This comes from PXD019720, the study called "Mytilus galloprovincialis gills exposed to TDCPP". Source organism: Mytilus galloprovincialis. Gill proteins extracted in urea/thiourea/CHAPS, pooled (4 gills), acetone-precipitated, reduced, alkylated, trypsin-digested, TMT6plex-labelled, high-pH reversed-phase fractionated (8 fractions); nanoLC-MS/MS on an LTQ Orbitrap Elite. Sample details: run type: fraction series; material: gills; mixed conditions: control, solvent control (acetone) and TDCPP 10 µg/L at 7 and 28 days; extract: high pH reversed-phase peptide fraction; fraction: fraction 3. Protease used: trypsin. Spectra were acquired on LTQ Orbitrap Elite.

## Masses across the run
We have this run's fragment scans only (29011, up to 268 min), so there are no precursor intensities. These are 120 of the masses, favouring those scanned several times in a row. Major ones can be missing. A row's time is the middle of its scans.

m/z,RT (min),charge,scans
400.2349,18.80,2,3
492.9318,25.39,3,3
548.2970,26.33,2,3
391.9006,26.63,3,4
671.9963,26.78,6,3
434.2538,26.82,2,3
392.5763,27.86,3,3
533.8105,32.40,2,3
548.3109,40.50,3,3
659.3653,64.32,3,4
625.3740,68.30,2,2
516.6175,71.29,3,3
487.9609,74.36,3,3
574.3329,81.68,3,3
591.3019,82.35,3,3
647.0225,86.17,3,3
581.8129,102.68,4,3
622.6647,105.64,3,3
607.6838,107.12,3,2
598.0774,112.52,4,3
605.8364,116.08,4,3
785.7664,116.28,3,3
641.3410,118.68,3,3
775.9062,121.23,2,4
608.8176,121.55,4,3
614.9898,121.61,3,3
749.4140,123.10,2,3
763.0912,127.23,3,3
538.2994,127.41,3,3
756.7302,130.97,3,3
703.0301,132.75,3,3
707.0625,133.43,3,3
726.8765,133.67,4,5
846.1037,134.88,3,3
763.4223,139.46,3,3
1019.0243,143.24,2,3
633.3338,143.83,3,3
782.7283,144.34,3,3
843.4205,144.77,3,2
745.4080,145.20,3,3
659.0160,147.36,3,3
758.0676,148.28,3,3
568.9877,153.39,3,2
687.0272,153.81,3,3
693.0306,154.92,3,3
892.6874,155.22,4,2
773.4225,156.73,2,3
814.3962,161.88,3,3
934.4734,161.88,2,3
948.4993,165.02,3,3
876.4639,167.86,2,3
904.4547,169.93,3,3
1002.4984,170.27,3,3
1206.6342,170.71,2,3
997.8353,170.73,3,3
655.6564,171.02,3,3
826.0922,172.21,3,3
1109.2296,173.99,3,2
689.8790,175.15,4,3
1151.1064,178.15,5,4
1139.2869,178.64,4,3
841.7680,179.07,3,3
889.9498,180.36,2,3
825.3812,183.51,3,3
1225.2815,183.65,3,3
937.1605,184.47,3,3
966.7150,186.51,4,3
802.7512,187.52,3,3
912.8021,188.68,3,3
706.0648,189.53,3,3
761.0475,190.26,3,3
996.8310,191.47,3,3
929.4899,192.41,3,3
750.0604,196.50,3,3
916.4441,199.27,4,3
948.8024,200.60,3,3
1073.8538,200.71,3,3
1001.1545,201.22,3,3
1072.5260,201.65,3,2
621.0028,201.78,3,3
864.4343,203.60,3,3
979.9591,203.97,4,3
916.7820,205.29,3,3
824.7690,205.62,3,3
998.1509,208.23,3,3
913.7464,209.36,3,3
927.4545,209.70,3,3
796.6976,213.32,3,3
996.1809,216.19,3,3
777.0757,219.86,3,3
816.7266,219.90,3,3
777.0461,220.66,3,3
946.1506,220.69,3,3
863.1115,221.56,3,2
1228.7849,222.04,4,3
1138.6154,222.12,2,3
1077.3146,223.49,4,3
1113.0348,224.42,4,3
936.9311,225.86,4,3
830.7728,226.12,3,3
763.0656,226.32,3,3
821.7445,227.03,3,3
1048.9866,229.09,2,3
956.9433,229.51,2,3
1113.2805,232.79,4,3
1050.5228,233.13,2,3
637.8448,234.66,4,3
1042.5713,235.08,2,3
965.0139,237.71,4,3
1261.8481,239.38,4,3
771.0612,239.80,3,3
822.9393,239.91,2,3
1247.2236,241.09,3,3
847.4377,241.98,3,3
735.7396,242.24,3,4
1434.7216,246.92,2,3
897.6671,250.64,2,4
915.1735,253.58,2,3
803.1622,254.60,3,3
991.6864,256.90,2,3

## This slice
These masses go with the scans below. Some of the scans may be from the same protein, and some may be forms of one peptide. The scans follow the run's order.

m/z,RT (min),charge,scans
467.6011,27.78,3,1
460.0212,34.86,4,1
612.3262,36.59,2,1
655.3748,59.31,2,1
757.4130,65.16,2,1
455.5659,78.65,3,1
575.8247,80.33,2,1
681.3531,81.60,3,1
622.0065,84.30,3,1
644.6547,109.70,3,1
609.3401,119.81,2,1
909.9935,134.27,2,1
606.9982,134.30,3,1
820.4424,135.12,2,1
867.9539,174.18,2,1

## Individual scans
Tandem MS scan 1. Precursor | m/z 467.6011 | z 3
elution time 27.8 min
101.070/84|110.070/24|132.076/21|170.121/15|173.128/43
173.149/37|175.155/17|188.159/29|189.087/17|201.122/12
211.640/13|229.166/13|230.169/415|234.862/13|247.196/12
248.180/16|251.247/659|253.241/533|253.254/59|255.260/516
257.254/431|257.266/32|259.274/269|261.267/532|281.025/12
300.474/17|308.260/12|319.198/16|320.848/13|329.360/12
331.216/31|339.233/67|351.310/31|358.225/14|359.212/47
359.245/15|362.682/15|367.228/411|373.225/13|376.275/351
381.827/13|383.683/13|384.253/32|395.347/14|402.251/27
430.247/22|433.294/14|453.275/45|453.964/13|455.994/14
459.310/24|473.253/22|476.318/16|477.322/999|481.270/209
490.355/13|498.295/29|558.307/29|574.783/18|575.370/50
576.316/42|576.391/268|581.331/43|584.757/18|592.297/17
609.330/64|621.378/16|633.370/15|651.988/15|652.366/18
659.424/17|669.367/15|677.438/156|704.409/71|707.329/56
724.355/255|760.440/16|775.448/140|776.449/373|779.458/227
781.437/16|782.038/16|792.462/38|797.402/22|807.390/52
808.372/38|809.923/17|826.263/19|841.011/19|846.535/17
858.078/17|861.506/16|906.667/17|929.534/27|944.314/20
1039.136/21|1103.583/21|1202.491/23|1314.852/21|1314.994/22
Peak labels:
* 376.275 = y1 +K(tmt)
* 477.322 = y2 +T
* 576.391 = y3 +V
* 677.438 = y4 +T
* 792.462 = y5 +D
* 367.228 = b1 +(tmt)-H
* 481.270 = b2 +N
* 609.330 = b3 +Q
* 724.355 = b4 +D
* 362.682 = b4^2+
* 359.245 = y1-17
* 459.310 = y2-18
* 659.424 = y4-18
* 592.297 = b3-17
* 707.329 = b4-17
* 807.390 = b5-18
* 808.372 = b5-17
* 339.233 = a1
* 453.275 = a2
* 581.331 = a3
* 101.070 = immonium Q
* 110.070 = immonium H
* 230.169 = tag ion
Peptide call: (tmt)-HNQDTVTK(tmt) - 0.99
Protein: ODAD1 central coiled coil region domain-containing protein (MGAL_10B011298, A0A8B6CX54)

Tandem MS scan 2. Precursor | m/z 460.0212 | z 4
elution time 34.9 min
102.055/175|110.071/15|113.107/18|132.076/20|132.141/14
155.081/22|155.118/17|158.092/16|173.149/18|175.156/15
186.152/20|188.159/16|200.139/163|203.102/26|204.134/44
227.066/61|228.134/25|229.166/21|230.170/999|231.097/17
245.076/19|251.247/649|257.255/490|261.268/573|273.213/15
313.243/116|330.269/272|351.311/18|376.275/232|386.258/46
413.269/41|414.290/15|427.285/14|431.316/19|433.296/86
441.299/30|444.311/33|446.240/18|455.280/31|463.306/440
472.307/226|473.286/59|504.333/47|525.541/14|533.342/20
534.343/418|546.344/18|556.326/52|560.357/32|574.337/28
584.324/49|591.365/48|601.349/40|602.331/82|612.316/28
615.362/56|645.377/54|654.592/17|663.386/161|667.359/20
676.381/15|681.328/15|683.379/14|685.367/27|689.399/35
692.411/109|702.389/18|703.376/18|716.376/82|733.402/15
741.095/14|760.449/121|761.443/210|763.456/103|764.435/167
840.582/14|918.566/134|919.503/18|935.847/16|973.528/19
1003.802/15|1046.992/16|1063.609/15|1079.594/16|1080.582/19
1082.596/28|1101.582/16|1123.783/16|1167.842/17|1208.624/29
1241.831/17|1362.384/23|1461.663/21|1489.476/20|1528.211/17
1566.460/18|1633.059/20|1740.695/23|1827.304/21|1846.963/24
Peak labels:
* 376.275 = y1 +K(tmt)
* 463.306 = y2 +S
* 534.343 = y3 +A
* 663.386 = y4 +E
* 764.435 = y5 +T
* 683.379 = y8^2+ +EDK(tmt)
* 472.307 = b2 +NK(tmt)
* 601.349 = b3 +E
* 716.376 = b4 +D
* 645.377 = y4-18
* 455.280 = b2-17
* 584.324 = b3-17
* 444.311 = a2
* 556.326 = internal-DK(tmt)T-18
* 574.337 = internal-DK(tmt)T
* 602.331 = internal-K(tmt)ED
* 703.376 = internal-EDK(tmt)T
* 102.055 = immonium E
* 230.170 = tag ion
Peptide call: NK(tmt)EDK(tmt)TEASK(tmt) - 0.99
Protein: Major vault protein (MGAL_10B062589, A0A8B6C847)

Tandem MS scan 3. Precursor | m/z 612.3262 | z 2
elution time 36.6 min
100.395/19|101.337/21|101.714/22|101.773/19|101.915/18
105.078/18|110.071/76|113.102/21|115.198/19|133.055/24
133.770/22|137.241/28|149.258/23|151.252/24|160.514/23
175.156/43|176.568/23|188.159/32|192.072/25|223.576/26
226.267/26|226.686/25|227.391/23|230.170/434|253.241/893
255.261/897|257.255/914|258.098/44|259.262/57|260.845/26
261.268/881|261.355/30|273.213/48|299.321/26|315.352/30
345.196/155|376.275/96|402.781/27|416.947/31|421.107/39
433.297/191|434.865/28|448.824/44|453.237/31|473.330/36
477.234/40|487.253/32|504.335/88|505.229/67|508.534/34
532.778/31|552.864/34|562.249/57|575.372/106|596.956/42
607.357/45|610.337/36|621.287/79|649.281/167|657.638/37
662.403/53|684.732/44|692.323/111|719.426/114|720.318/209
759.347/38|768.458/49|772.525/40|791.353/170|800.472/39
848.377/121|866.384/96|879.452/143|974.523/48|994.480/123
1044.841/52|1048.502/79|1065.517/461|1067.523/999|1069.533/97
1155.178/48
Peak labels:
* 376.275 = y1 +K(tmt)
* 433.297 = y2 +G
* 504.335 = y3 +A
* 575.372 = y4 +A
* 662.403 = y5 +S
* 719.426 = y6 +G
* 879.452 = y7 +C(cam)
* 345.196 = b1 +(tmt)-D
* 505.229 = b2 +C(cam)
* 562.249 = b3 +G
* 649.281 = b4 +S
* 720.318 = b5 +A
* 791.353 = b6 +A
* 848.377 = b7 +G
* 477.234 = a2
* 621.287 = a4
* 692.323 = a5
* 230.170 = tag ion
Peptide call: (tmt)-DC(cam)GSAAGK(tmt) - 0.99
Protein: Ganglioside GM2 activator (MGAL_10B020511, A0A8B6EEW7)

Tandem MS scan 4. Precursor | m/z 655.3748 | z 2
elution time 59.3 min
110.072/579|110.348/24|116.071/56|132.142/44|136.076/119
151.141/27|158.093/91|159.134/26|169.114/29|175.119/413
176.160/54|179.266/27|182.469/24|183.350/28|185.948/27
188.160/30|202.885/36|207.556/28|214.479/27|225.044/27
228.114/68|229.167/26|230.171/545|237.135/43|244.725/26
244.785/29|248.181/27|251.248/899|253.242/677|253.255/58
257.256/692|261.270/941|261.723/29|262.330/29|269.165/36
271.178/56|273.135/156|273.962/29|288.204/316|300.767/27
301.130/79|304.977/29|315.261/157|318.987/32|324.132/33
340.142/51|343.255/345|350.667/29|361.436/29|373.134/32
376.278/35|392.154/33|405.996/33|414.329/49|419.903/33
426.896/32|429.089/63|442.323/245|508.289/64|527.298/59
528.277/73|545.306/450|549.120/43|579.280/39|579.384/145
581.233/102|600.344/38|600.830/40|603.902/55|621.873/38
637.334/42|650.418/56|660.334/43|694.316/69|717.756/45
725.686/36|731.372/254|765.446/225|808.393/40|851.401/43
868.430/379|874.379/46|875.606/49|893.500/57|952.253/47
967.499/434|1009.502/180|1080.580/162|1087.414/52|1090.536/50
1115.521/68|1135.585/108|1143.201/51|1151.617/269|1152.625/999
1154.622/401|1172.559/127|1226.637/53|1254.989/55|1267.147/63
Peak labels:
* 175.119 = y1 +R
* 288.204 = y2 +I
* 545.306 = y4 +QE
* 660.334 = y5 +D
* 731.372 = y6 +A
* 868.430 = y7 +H
* 967.499 = y8 +V
* 343.255 = b1 +(tmt)-L
* 442.323 = b2 +V
* 579.384 = b3 +H
* 650.418 = b4 +A
* 765.446 = b5 +D
* 893.500 = b6 +Q
* 158.093 = y1-17
* 271.178 = y2-17
* 527.298 = y4-18
* 528.277 = y4-17
* 851.401 = y7-17
* 315.261 = a1
* 414.329 = a2
* 324.132 = internal-HAD
* 373.134 = internal-DQE
* 110.072 = immonium H
* 230.171 = tag ion
Peptide call: (tmt)-LVHADQEIR - 0.99
Protein: Major vault protein (MGAL_10B062589, A0A8B6C847)

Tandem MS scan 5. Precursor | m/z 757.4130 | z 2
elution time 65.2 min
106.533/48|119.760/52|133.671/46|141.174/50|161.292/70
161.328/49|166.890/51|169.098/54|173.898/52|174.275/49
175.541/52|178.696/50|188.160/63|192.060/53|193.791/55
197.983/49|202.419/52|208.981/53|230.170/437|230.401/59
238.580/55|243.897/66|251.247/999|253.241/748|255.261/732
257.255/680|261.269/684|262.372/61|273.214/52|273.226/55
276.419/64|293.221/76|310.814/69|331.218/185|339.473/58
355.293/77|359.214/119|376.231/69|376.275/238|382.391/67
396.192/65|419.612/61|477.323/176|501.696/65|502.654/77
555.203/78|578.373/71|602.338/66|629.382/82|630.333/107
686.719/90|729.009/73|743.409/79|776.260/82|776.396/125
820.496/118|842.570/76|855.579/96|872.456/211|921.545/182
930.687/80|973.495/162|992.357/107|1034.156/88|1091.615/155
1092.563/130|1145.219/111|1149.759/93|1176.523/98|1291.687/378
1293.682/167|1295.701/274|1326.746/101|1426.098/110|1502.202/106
Peak labels:
* 376.275 = y1 +K(tmt)
* 477.323 = y2 +T
* 578.373 = y3 +T
* 820.496 = y5 +IE
* 921.545 = y6 +T
* 359.214 = b1 +(tmt)-E
* 1091.615 = y8-64
* 630.333 = b4-64
* 743.409 = b5-64
* 872.456 = b6-64
* 331.218 = a1
* 230.170 = tag ion
Peptide call: (tmt)-EM(ox)STIETTK(tmt) - 0.90
Protein: Major vault protein (MGAL_10B062589, A0A8B6C847)

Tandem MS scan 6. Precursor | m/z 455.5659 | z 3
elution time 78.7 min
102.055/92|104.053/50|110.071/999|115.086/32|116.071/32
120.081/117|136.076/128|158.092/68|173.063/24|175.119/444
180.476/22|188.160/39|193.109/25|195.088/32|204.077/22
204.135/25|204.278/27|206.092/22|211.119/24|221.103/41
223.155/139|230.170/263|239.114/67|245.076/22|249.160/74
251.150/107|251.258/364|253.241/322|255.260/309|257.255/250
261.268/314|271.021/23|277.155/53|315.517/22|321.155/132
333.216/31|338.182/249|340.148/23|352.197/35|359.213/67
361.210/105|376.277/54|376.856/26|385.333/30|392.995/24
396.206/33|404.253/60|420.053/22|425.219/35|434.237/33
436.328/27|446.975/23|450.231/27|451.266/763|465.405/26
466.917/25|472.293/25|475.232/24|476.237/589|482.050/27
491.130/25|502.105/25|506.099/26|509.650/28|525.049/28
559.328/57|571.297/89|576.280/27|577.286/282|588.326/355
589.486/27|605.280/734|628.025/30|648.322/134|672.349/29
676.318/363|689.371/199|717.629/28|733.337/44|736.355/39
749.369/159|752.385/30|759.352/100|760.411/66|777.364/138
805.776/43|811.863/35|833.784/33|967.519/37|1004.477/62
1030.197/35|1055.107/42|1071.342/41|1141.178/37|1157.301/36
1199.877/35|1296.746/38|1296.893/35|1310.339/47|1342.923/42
Peak labels:
* 175.119 = y1 +R
* 338.182 = y2 +Y
* 451.266 = y3 +L
* 588.326 = y4 +H
* 689.371 = y5 +T
* 760.411 = y6 +A
* 1004.477 = y8 +DE
* 361.210 = b1 +(tmt)-M
* 476.237 = b2 +D
* 605.280 = b3 +E
* 676.318 = b4 +A
* 777.364 = b5 +T
* 158.092 = y1-17
* 321.155 = y2-17
* 434.237 = y3-17
* 571.297 = y4-17
* 672.349 = y5-17
* 759.352 = b5-18
* 333.216 = a1
* 577.286 = a3
* 648.322 = a4
* 749.369 = a5
* 211.119 = internal-TH-28
* 221.103 = internal-TH-18
* 223.155 = internal-HL-28
* 239.114 = internal-TH
* 245.076 = internal-DE
* 249.160 = internal-LY-28
* 251.150 = internal-HL
* 277.155 = internal-LY
* 352.197 = internal-THL
* 102.055 = immonium E
* 104.053 = immonium M
* 110.071 = immonium H
* 136.076 = immonium Y
* 230.170 = tag ion
Peptide call: (tmt)-MDEATHLYR - 0.99
Protein: ODAD1 central coiled coil region domain-containing protein (MGAL_10B011298, A0A8B6CX54)

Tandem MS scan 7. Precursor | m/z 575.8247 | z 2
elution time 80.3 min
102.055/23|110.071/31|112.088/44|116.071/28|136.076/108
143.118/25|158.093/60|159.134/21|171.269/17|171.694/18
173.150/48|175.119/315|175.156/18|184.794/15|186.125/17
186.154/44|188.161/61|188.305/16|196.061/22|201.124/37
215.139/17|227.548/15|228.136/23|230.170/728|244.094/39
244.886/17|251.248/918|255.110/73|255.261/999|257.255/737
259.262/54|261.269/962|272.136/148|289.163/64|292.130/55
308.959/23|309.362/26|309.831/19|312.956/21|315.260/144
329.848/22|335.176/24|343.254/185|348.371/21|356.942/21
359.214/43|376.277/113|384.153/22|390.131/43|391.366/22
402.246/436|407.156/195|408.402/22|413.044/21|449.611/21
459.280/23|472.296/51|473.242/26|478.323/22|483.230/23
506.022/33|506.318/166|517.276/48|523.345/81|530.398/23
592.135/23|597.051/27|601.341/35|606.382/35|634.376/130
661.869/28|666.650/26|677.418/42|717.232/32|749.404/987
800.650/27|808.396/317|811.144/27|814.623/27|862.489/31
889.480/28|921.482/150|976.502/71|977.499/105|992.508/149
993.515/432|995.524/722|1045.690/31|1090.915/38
Peak labels:
* 175.119 = y1 +R
* 289.163 = y2 +N
* 402.246 = y3 +I
* 517.276 = y4 +D
* 808.396 = y6 +YQ
* 343.254 = b1 +(tmt)-I
* 506.318 = b2 +Y
* 634.376 = b3 +Q
* 749.404 = b4 +D
* 862.489 = b5 +I
* 158.093 = y1-17
* 272.136 = y2-17
* 315.260 = a1
* 478.323 = a2
* 606.382 = a3
* 407.156 = internal-YQD
* 112.088 = immonium R-17
* 136.076 = immonium Y
* 230.170 = tag ion
Peptide call: (tmt)-IYQDINR - 0.99
Protein: ODAD1 central coiled coil region domain-containing protein (MGAL_10B011298, A0A8B6CX54)

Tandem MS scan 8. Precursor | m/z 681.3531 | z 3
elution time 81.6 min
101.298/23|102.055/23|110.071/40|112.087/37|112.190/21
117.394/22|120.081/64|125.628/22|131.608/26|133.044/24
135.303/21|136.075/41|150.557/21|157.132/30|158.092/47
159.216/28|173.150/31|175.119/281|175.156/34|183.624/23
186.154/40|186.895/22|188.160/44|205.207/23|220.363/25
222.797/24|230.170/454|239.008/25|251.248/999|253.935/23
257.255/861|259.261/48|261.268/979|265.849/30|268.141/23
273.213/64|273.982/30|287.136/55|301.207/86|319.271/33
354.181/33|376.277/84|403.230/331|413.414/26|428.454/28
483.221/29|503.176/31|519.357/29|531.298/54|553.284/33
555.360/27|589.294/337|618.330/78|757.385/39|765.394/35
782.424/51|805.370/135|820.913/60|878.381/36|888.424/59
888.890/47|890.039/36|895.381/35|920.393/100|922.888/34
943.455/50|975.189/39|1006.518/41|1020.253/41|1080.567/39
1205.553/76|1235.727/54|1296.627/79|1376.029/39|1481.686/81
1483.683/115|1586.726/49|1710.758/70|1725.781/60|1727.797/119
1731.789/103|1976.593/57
Peak labels:
* 175.119 = y1 +R
* 403.230 = y3 +VE
* 589.294 = y5 +AD
* 805.370 = y7 +TD
* 920.393 = y8 +D
* 301.207 = b1 +(tmt)-A
* 531.298 = b3 +TE
* 618.330 = b4 +S
* 765.394 = b5 +F
* 158.092 = y1-17
* 287.136 = y2-17
* 273.213 = a1
* 102.055 = immonium E
* 112.087 = immonium R-17
* 120.081 = immonium F
* 230.170 = tag ion
Peptide call: (tmt)-ATESFK(tmt)DTDADVER - 0.99
Protein: Major vault protein (MGAL_10B062589, A0A8B6C847)

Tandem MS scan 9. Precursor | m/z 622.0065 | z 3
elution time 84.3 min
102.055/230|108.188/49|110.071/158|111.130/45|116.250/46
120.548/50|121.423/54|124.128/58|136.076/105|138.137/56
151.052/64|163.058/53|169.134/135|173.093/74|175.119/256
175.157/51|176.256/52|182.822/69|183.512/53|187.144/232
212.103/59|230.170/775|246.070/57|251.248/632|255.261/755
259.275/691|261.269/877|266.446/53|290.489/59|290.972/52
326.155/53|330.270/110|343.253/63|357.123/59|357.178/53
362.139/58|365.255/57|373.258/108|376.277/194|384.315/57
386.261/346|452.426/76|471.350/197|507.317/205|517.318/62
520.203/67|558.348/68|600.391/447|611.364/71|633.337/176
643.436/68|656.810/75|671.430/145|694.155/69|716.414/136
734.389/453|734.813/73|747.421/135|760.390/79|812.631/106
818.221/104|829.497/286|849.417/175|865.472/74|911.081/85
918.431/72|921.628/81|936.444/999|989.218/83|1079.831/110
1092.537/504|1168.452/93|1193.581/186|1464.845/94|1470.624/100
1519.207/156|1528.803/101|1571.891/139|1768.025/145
Peak labels:
* 175.119 = y1 +R
* 373.258 = y3 +VV
* 633.337 = y5 +ME
* 734.389 = y6 +T
* 849.417 = y7 +D
* 936.444 = y8 +S
* 1092.537 = y10 +GV
* 1193.581 = y11 +T
* 471.350 = b2 +IK(tmt)
* 600.391 = b3 +E
* 671.430 = b4 +A
* 829.497 = b6 +TG
* 918.431 = y8-18
* 643.436 = a4
* 362.139 = internal-TME
* 558.348 = internal-K(tmt)EA
* 102.055 = immonium E
* 230.170 = tag ion
Peptide call: IK(tmt)EATGVSDTMEVVR - 0.99
Protein: ODAD1 central coiled coil region domain-containing protein (MGAL_10B011298, A0A8B6CX54)

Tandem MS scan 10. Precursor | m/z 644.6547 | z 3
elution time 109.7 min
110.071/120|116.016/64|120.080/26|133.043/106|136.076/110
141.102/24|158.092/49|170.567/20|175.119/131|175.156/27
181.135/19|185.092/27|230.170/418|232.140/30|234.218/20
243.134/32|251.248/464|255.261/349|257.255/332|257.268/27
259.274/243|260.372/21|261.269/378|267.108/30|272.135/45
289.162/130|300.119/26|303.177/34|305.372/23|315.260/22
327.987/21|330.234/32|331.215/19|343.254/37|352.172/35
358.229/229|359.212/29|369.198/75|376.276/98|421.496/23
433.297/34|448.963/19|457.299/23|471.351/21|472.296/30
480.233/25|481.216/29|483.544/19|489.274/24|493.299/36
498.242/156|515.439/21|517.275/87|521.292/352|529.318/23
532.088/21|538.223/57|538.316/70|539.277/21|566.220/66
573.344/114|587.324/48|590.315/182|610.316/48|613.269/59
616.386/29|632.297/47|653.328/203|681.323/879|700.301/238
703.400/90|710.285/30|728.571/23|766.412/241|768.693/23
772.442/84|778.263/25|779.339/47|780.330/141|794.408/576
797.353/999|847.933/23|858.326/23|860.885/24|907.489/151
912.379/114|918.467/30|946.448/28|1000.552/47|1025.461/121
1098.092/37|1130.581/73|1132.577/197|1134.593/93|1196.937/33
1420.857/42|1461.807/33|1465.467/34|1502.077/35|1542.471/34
Peak labels:
* 175.119 = y1 +R
* 232.140 = y2 +G
* 369.198 = y3 +H
* 498.242 = y4 +E
* 613.269 = y5 +D
* 700.301 = y6 +S
* 797.353 = y7 +P
* 912.379 = y8 +D
* 1025.461 = y9 +L
* 358.229 = b1 +(tmt)-Q
* 521.292 = b2 +Y
* 681.323 = b3 +C(cam)
* 794.408 = b4 +I
* 907.489 = b5 +I
* 158.092 = y1-17
* 352.172 = y3-17
* 480.233 = y4-18
* 481.216 = y4-17
* 779.339 = y7-18
* 780.330 = y7-17
* 330.234 = a1
* 493.299 = a2
* 653.328 = a3
* 766.412 = a4
* 185.092 = internal-PS
* 267.108 = internal-EH
* 300.119 = internal-DPS
* 566.220 = internal-PSDEH
* 110.071 = immonium H
* 133.043 = immonium C(cam)
* 136.076 = immonium Y
* 230.170 = tag ion
Peptide call: (tmt)-QYC(cam)IILDPSDEHGR - 0.99
Protein: Major vault protein (MGAL_10B062589, A0A8B6C847)

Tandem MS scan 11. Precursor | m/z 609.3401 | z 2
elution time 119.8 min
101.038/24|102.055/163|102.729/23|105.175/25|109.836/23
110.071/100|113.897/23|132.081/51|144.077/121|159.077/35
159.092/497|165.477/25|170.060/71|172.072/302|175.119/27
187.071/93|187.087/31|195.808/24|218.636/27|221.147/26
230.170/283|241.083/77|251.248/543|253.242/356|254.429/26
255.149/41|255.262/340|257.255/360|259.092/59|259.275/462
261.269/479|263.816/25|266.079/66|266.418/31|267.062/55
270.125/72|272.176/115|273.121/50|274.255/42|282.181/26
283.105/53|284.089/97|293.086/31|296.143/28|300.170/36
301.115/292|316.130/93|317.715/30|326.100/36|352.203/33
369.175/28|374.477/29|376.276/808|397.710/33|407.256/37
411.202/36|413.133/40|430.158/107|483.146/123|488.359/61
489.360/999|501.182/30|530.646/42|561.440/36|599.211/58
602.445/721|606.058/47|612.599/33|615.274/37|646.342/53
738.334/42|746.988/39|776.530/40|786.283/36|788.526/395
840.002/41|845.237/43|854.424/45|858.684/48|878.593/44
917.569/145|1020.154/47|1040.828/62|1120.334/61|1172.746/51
Peak labels:
* 376.276 = y1 +K(tmt)
* 489.360 = y2 +I
* 602.445 = y3 +L
* 788.526 = y4 +W
* 917.569 = y5 +E
* 172.072 = b2 +NG
* 301.115 = b3 +E
* 430.158 = b4 +E
* 283.105 = b3-18
* 284.089 = b3-17
* 413.133 = b4-17
* 599.211 = b5-17
* 144.077 = a2
* 273.121 = a3
* 159.077 = internal-GE-28
* 187.071 = internal-GE
* 241.083 = internal-EE-18
* 259.092 = internal-EE
* 272.176 = internal-WL-28
* 300.170 = internal-WL
* 316.130 = internal-EW
* 102.055 = immonium E
* 159.092 = immonium W
* 230.170 = tag ion
Peptide call: NGEEWLIK(tmt) - 0.99
Protein: Major vault protein (MGAL_10B062589, A0A8B6C847)

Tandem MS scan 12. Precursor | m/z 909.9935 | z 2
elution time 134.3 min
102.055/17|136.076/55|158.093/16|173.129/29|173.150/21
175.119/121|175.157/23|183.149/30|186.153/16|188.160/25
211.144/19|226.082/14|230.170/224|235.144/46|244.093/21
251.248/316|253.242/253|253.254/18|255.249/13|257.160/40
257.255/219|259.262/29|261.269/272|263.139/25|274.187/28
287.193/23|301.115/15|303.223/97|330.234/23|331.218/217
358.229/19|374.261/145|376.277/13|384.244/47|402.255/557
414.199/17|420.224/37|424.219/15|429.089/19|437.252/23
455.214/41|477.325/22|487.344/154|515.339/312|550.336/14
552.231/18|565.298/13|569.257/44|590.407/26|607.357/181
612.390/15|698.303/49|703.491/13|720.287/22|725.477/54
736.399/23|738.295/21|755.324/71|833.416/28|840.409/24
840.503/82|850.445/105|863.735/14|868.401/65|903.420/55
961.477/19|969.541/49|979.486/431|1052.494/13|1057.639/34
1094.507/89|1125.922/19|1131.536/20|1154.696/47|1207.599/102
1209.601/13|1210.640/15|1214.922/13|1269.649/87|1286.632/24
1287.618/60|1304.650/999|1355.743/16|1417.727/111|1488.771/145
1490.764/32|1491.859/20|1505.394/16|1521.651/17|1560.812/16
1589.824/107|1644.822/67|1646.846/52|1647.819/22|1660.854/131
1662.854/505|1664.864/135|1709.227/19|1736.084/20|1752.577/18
Peak labels:
* 175.119 = y1 +R
* 274.187 = y2 +V
* 437.252 = y3 +Y
* 550.336 = y4 +I
* 607.357 = y5 +G
* 736.399 = y6 +E
* 850.445 = y7 +N
* 979.486 = y8 +E
* 1094.507 = y9 +D
* 1207.599 = y10 +L
* 1304.650 = y11 +P
* 1417.727 = y12 +L
* 1488.771 = y13 +A
* 331.218 = b1 +(tmt)-T
* 402.255 = b2 +A
* 515.339 = b3 +L
* 612.390 = b4 +P
* 725.477 = b5 +L
* 840.503 = b6 +D
* 969.541 = b7 +E
* 1269.649 = b10 +NEG
* 158.093 = y1-17
* 257.160 = y2-17
* 420.224 = y3-17
* 833.416 = y7-17
* 961.477 = y8-18
* 1286.632 = y11-18
* 1287.618 = y11-17
* 384.244 = b2-18
* 303.223 = a1
* 374.261 = a2
* 487.344 = a3
* 183.149 = internal-LP-28
* 211.144 = internal-LP
* 226.082 = internal-EN-18
* 235.144 = internal-YV-28
* 244.093 = internal-EN
* 263.139 = internal-YV
* 301.115 = internal-NEG
* 414.199 = internal-NEGI
* 455.214 = internal-PLDE
* 569.257 = internal-PLDEN
* 698.303 = internal-PLDENE
* 102.055 = immonium E
* 136.076 = immonium Y
* 230.170 = tag ion
Peptide call: (tmt)-TALPLDENEGIYVR - 0.50 / (tmt)-TAIPLDENEGIYVR - 0.50
These differ only by I and L, which have the same mass.
Protein: Major vault protein (MGAL_10B062589, A0A8B6C847)

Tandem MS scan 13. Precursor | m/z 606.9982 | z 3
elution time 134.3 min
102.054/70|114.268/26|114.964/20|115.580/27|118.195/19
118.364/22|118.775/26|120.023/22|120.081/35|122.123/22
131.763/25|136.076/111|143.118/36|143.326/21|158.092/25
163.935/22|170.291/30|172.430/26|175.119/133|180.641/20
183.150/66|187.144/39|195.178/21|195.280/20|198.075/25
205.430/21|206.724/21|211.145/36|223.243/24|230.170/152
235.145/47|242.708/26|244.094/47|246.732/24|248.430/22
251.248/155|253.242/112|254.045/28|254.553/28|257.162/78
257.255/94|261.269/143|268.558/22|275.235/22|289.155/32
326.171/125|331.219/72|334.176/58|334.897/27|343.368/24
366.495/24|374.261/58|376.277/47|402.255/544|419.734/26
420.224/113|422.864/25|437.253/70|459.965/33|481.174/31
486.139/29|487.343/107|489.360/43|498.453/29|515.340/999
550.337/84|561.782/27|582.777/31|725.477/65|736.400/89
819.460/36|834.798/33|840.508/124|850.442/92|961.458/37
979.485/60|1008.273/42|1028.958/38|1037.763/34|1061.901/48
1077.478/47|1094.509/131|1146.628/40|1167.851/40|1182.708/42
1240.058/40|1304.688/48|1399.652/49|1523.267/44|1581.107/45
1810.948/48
Peak labels:
* 175.119 = y1 +R
* 437.253 = y3 +YV
* 550.337 = y4 +I
* 736.400 = y6 +EG
* 850.442 = y7 +N
* 979.485 = y8 +E
* 1094.509 = y9 +D
* 331.219 = b1 +(tmt)-T
* 402.255 = b2 +A
* 515.340 = b3 +L
* 725.477 = b5 +PL
* 840.508 = b6 +D
* 158.092 = y1-17
* 257.162 = y2-17
* 420.224 = y3-17
* 1077.478 = y9-17
* 374.261 = a2
* 487.343 = a3
* 183.150 = internal-LP-28
* 211.145 = internal-LP
* 244.094 = internal-EN
* 326.171 = internal-PLD
* 334.176 = internal-GIY
* 102.054 = immonium E
* 136.076 = immonium Y
* 230.170 = tag ion
Peptide call: (tmt)-TALPLDENEGIYVR - 0.50 / (tmt)-TAIPLDENEGIYVR - 0.50
These differ only by I and L, which have the same mass.
Protein: Major vault protein (MGAL_10B062589, A0A8B6C847)

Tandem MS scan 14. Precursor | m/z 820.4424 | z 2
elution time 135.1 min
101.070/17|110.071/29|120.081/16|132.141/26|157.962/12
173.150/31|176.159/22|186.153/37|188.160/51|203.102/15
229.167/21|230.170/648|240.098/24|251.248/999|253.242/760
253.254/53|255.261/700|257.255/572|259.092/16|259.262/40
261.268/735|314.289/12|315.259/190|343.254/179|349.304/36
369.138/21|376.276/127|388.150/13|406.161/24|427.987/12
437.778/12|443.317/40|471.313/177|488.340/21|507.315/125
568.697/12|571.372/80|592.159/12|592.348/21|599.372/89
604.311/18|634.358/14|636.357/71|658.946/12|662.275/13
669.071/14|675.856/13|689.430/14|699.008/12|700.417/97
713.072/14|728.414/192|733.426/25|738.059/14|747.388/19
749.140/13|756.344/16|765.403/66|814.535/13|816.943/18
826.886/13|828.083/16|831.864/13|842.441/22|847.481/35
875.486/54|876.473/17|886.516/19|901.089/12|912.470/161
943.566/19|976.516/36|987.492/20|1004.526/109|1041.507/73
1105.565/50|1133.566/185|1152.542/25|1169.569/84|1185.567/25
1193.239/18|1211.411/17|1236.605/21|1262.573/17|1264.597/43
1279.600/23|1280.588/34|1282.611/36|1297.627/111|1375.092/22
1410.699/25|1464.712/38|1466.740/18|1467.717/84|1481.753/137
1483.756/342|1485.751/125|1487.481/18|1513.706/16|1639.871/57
Peak labels:
* 376.276 = y1 +K(tmt)
* 507.315 = y2 +M
* 636.357 = y3 +E
* 765.403 = y4 +E
* 912.470 = y5 +F
* 1041.507 = y6 +E
* 1169.569 = y7 +Q
* 1297.627 = y8 +Q
* 343.254 = b1 +(tmt)-L
* 471.313 = b2 +Q
* 599.372 = b3 +Q
* 728.414 = b4 +E
* 875.486 = b5 +F
* 1004.526 = b6 +E
* 1133.566 = b7 +E
* 1264.597 = b8 +M
* 747.388 = y4-18
* 1152.542 = y7-17
* 987.492 = b6-17
* 315.259 = a1
* 443.317 = a2
* 571.372 = a3
* 700.417 = a4
* 1105.565 = a7
* 1236.605 = a8
* 1639.871 = prec
* 388.150 = internal-EFE-18
* 406.161 = internal-EFE
* 101.070 = immonium Q
* 120.081 = immonium F
* 230.170 = tag ion
Peptide call: (tmt)-LQQEFEEMK(tmt) - 0.99
Protein: ODAD1 central coiled coil region domain-containing protein (MGAL_10B011298, A0A8B6CX54)

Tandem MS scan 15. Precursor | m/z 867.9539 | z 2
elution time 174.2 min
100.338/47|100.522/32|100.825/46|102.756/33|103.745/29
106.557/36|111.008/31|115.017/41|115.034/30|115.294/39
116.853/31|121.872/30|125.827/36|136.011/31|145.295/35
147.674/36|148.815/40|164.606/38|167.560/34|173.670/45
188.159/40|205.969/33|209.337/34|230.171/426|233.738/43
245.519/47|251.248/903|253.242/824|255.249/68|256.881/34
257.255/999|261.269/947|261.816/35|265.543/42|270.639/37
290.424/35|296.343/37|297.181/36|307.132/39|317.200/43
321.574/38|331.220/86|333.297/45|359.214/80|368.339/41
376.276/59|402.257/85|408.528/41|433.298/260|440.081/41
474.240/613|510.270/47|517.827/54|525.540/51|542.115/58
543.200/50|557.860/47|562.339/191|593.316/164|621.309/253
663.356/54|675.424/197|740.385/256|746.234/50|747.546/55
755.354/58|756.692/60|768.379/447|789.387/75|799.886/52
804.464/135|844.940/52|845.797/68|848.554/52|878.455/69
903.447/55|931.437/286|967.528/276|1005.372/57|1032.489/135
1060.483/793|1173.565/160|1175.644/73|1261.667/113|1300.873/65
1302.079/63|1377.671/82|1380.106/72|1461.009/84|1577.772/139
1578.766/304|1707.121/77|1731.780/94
Peak labels:
* 376.276 = y1 +K(tmt)
* 433.298 = y2 +G
* 562.339 = y3 +E
* 675.424 = y4 +I
* 804.464 = y5 +E
* 967.528 = y6 +Y
* 1261.667 = y8 +FF
* 359.214 = b1 +(tmt)-E
* 474.240 = b2 +D
* 621.309 = b3 +F
* 768.379 = b4 +F
* 931.437 = b5 +Y
* 1060.483 = b6 +E
* 1173.565 = b7 +I
* 331.220 = a1
* 593.316 = a3
* 740.385 = a4
* 903.447 = a5
* 1032.489 = a6
* 230.171 = tag ion
Peptide call: (tmt)-EDFFYEIEGK(tmt) - 0.99
Protein: Translationally-controlled tumor protein homolog (TCTP, G9G141)

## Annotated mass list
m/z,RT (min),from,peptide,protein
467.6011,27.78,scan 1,(tmt)-HNQDTVTK(tmt),ODAD1 central coiled coil region domain-containing protein (A0A8B6CX54)
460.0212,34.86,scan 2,NK(tmt)EDK(tmt)TEASK(tmt),Major vault protein (A0A8B6C847)
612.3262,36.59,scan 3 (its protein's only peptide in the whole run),(tmt)-DC(cam)GSAAGK(tmt),Ganglioside GM2 activator (A0A8B6EEW7) (rests on one peptide)
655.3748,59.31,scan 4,(tmt)-LVHADQEIR,Major vault protein (A0A8B6C847)
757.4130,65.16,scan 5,(tmt)-EM(ox)STIETTK(tmt),Major vault protein (A0A8B6C847)
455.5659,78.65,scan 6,(tmt)-MDEATHLYR,ODAD1 central coiled coil region domain-containing protein (A0A8B6CX54)
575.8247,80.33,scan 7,(tmt)-IYQDINR,ODAD1 central coiled coil region domain-containing protein (A0A8B6CX54)
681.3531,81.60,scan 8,(tmt)-ATESFK(tmt)DTDADVER,Major vault protein (A0A8B6C847)
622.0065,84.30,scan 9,IK(tmt)EATGVSDTMEVVR,ODAD1 central coiled coil region domain-containing protein (A0A8B6CX54)
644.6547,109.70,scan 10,(tmt)-QYC(cam)IILDPSDEHGR,Major vault protein (A0A8B6C847)
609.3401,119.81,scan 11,NGEEWLIK(tmt),Major vault protein (A0A8B6C847)
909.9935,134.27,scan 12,(tmt)-TALPLDENEGIYVR (I or L uncertain),Major vault protein (A0A8B6C847)
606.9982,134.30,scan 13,(tmt)-TALPLDENEGIYVR (I or L uncertain),Major vault protein (A0A8B6C847)
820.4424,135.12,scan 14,(tmt)-LQQEFEEMK(tmt),ODAD1 central coiled coil region domain-containing protein (A0A8B6CX54)
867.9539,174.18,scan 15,(tmt)-EDFFYEIEGK(tmt),TCTP

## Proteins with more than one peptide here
- Scans 1, 6, 7, 9 and 14: 5 peptides of ODAD1 central coiled coil region domain-containing protein (MGAL_10B011298, A0A8B6CX54). These scans cover residues 44-51, 170-185, 310-324 and 357-365 of its 566 residues.
- Scans 2, 4, 5, 8, 10, 11, 12 and 13: 7 peptides of Major vault protein (MGAL_10B062589, A0A8B6C847). These scans cover residues 88-96, 250-257, 285-298, 341-354, 381-394, 552-561 and 777-785 of its 858 residues.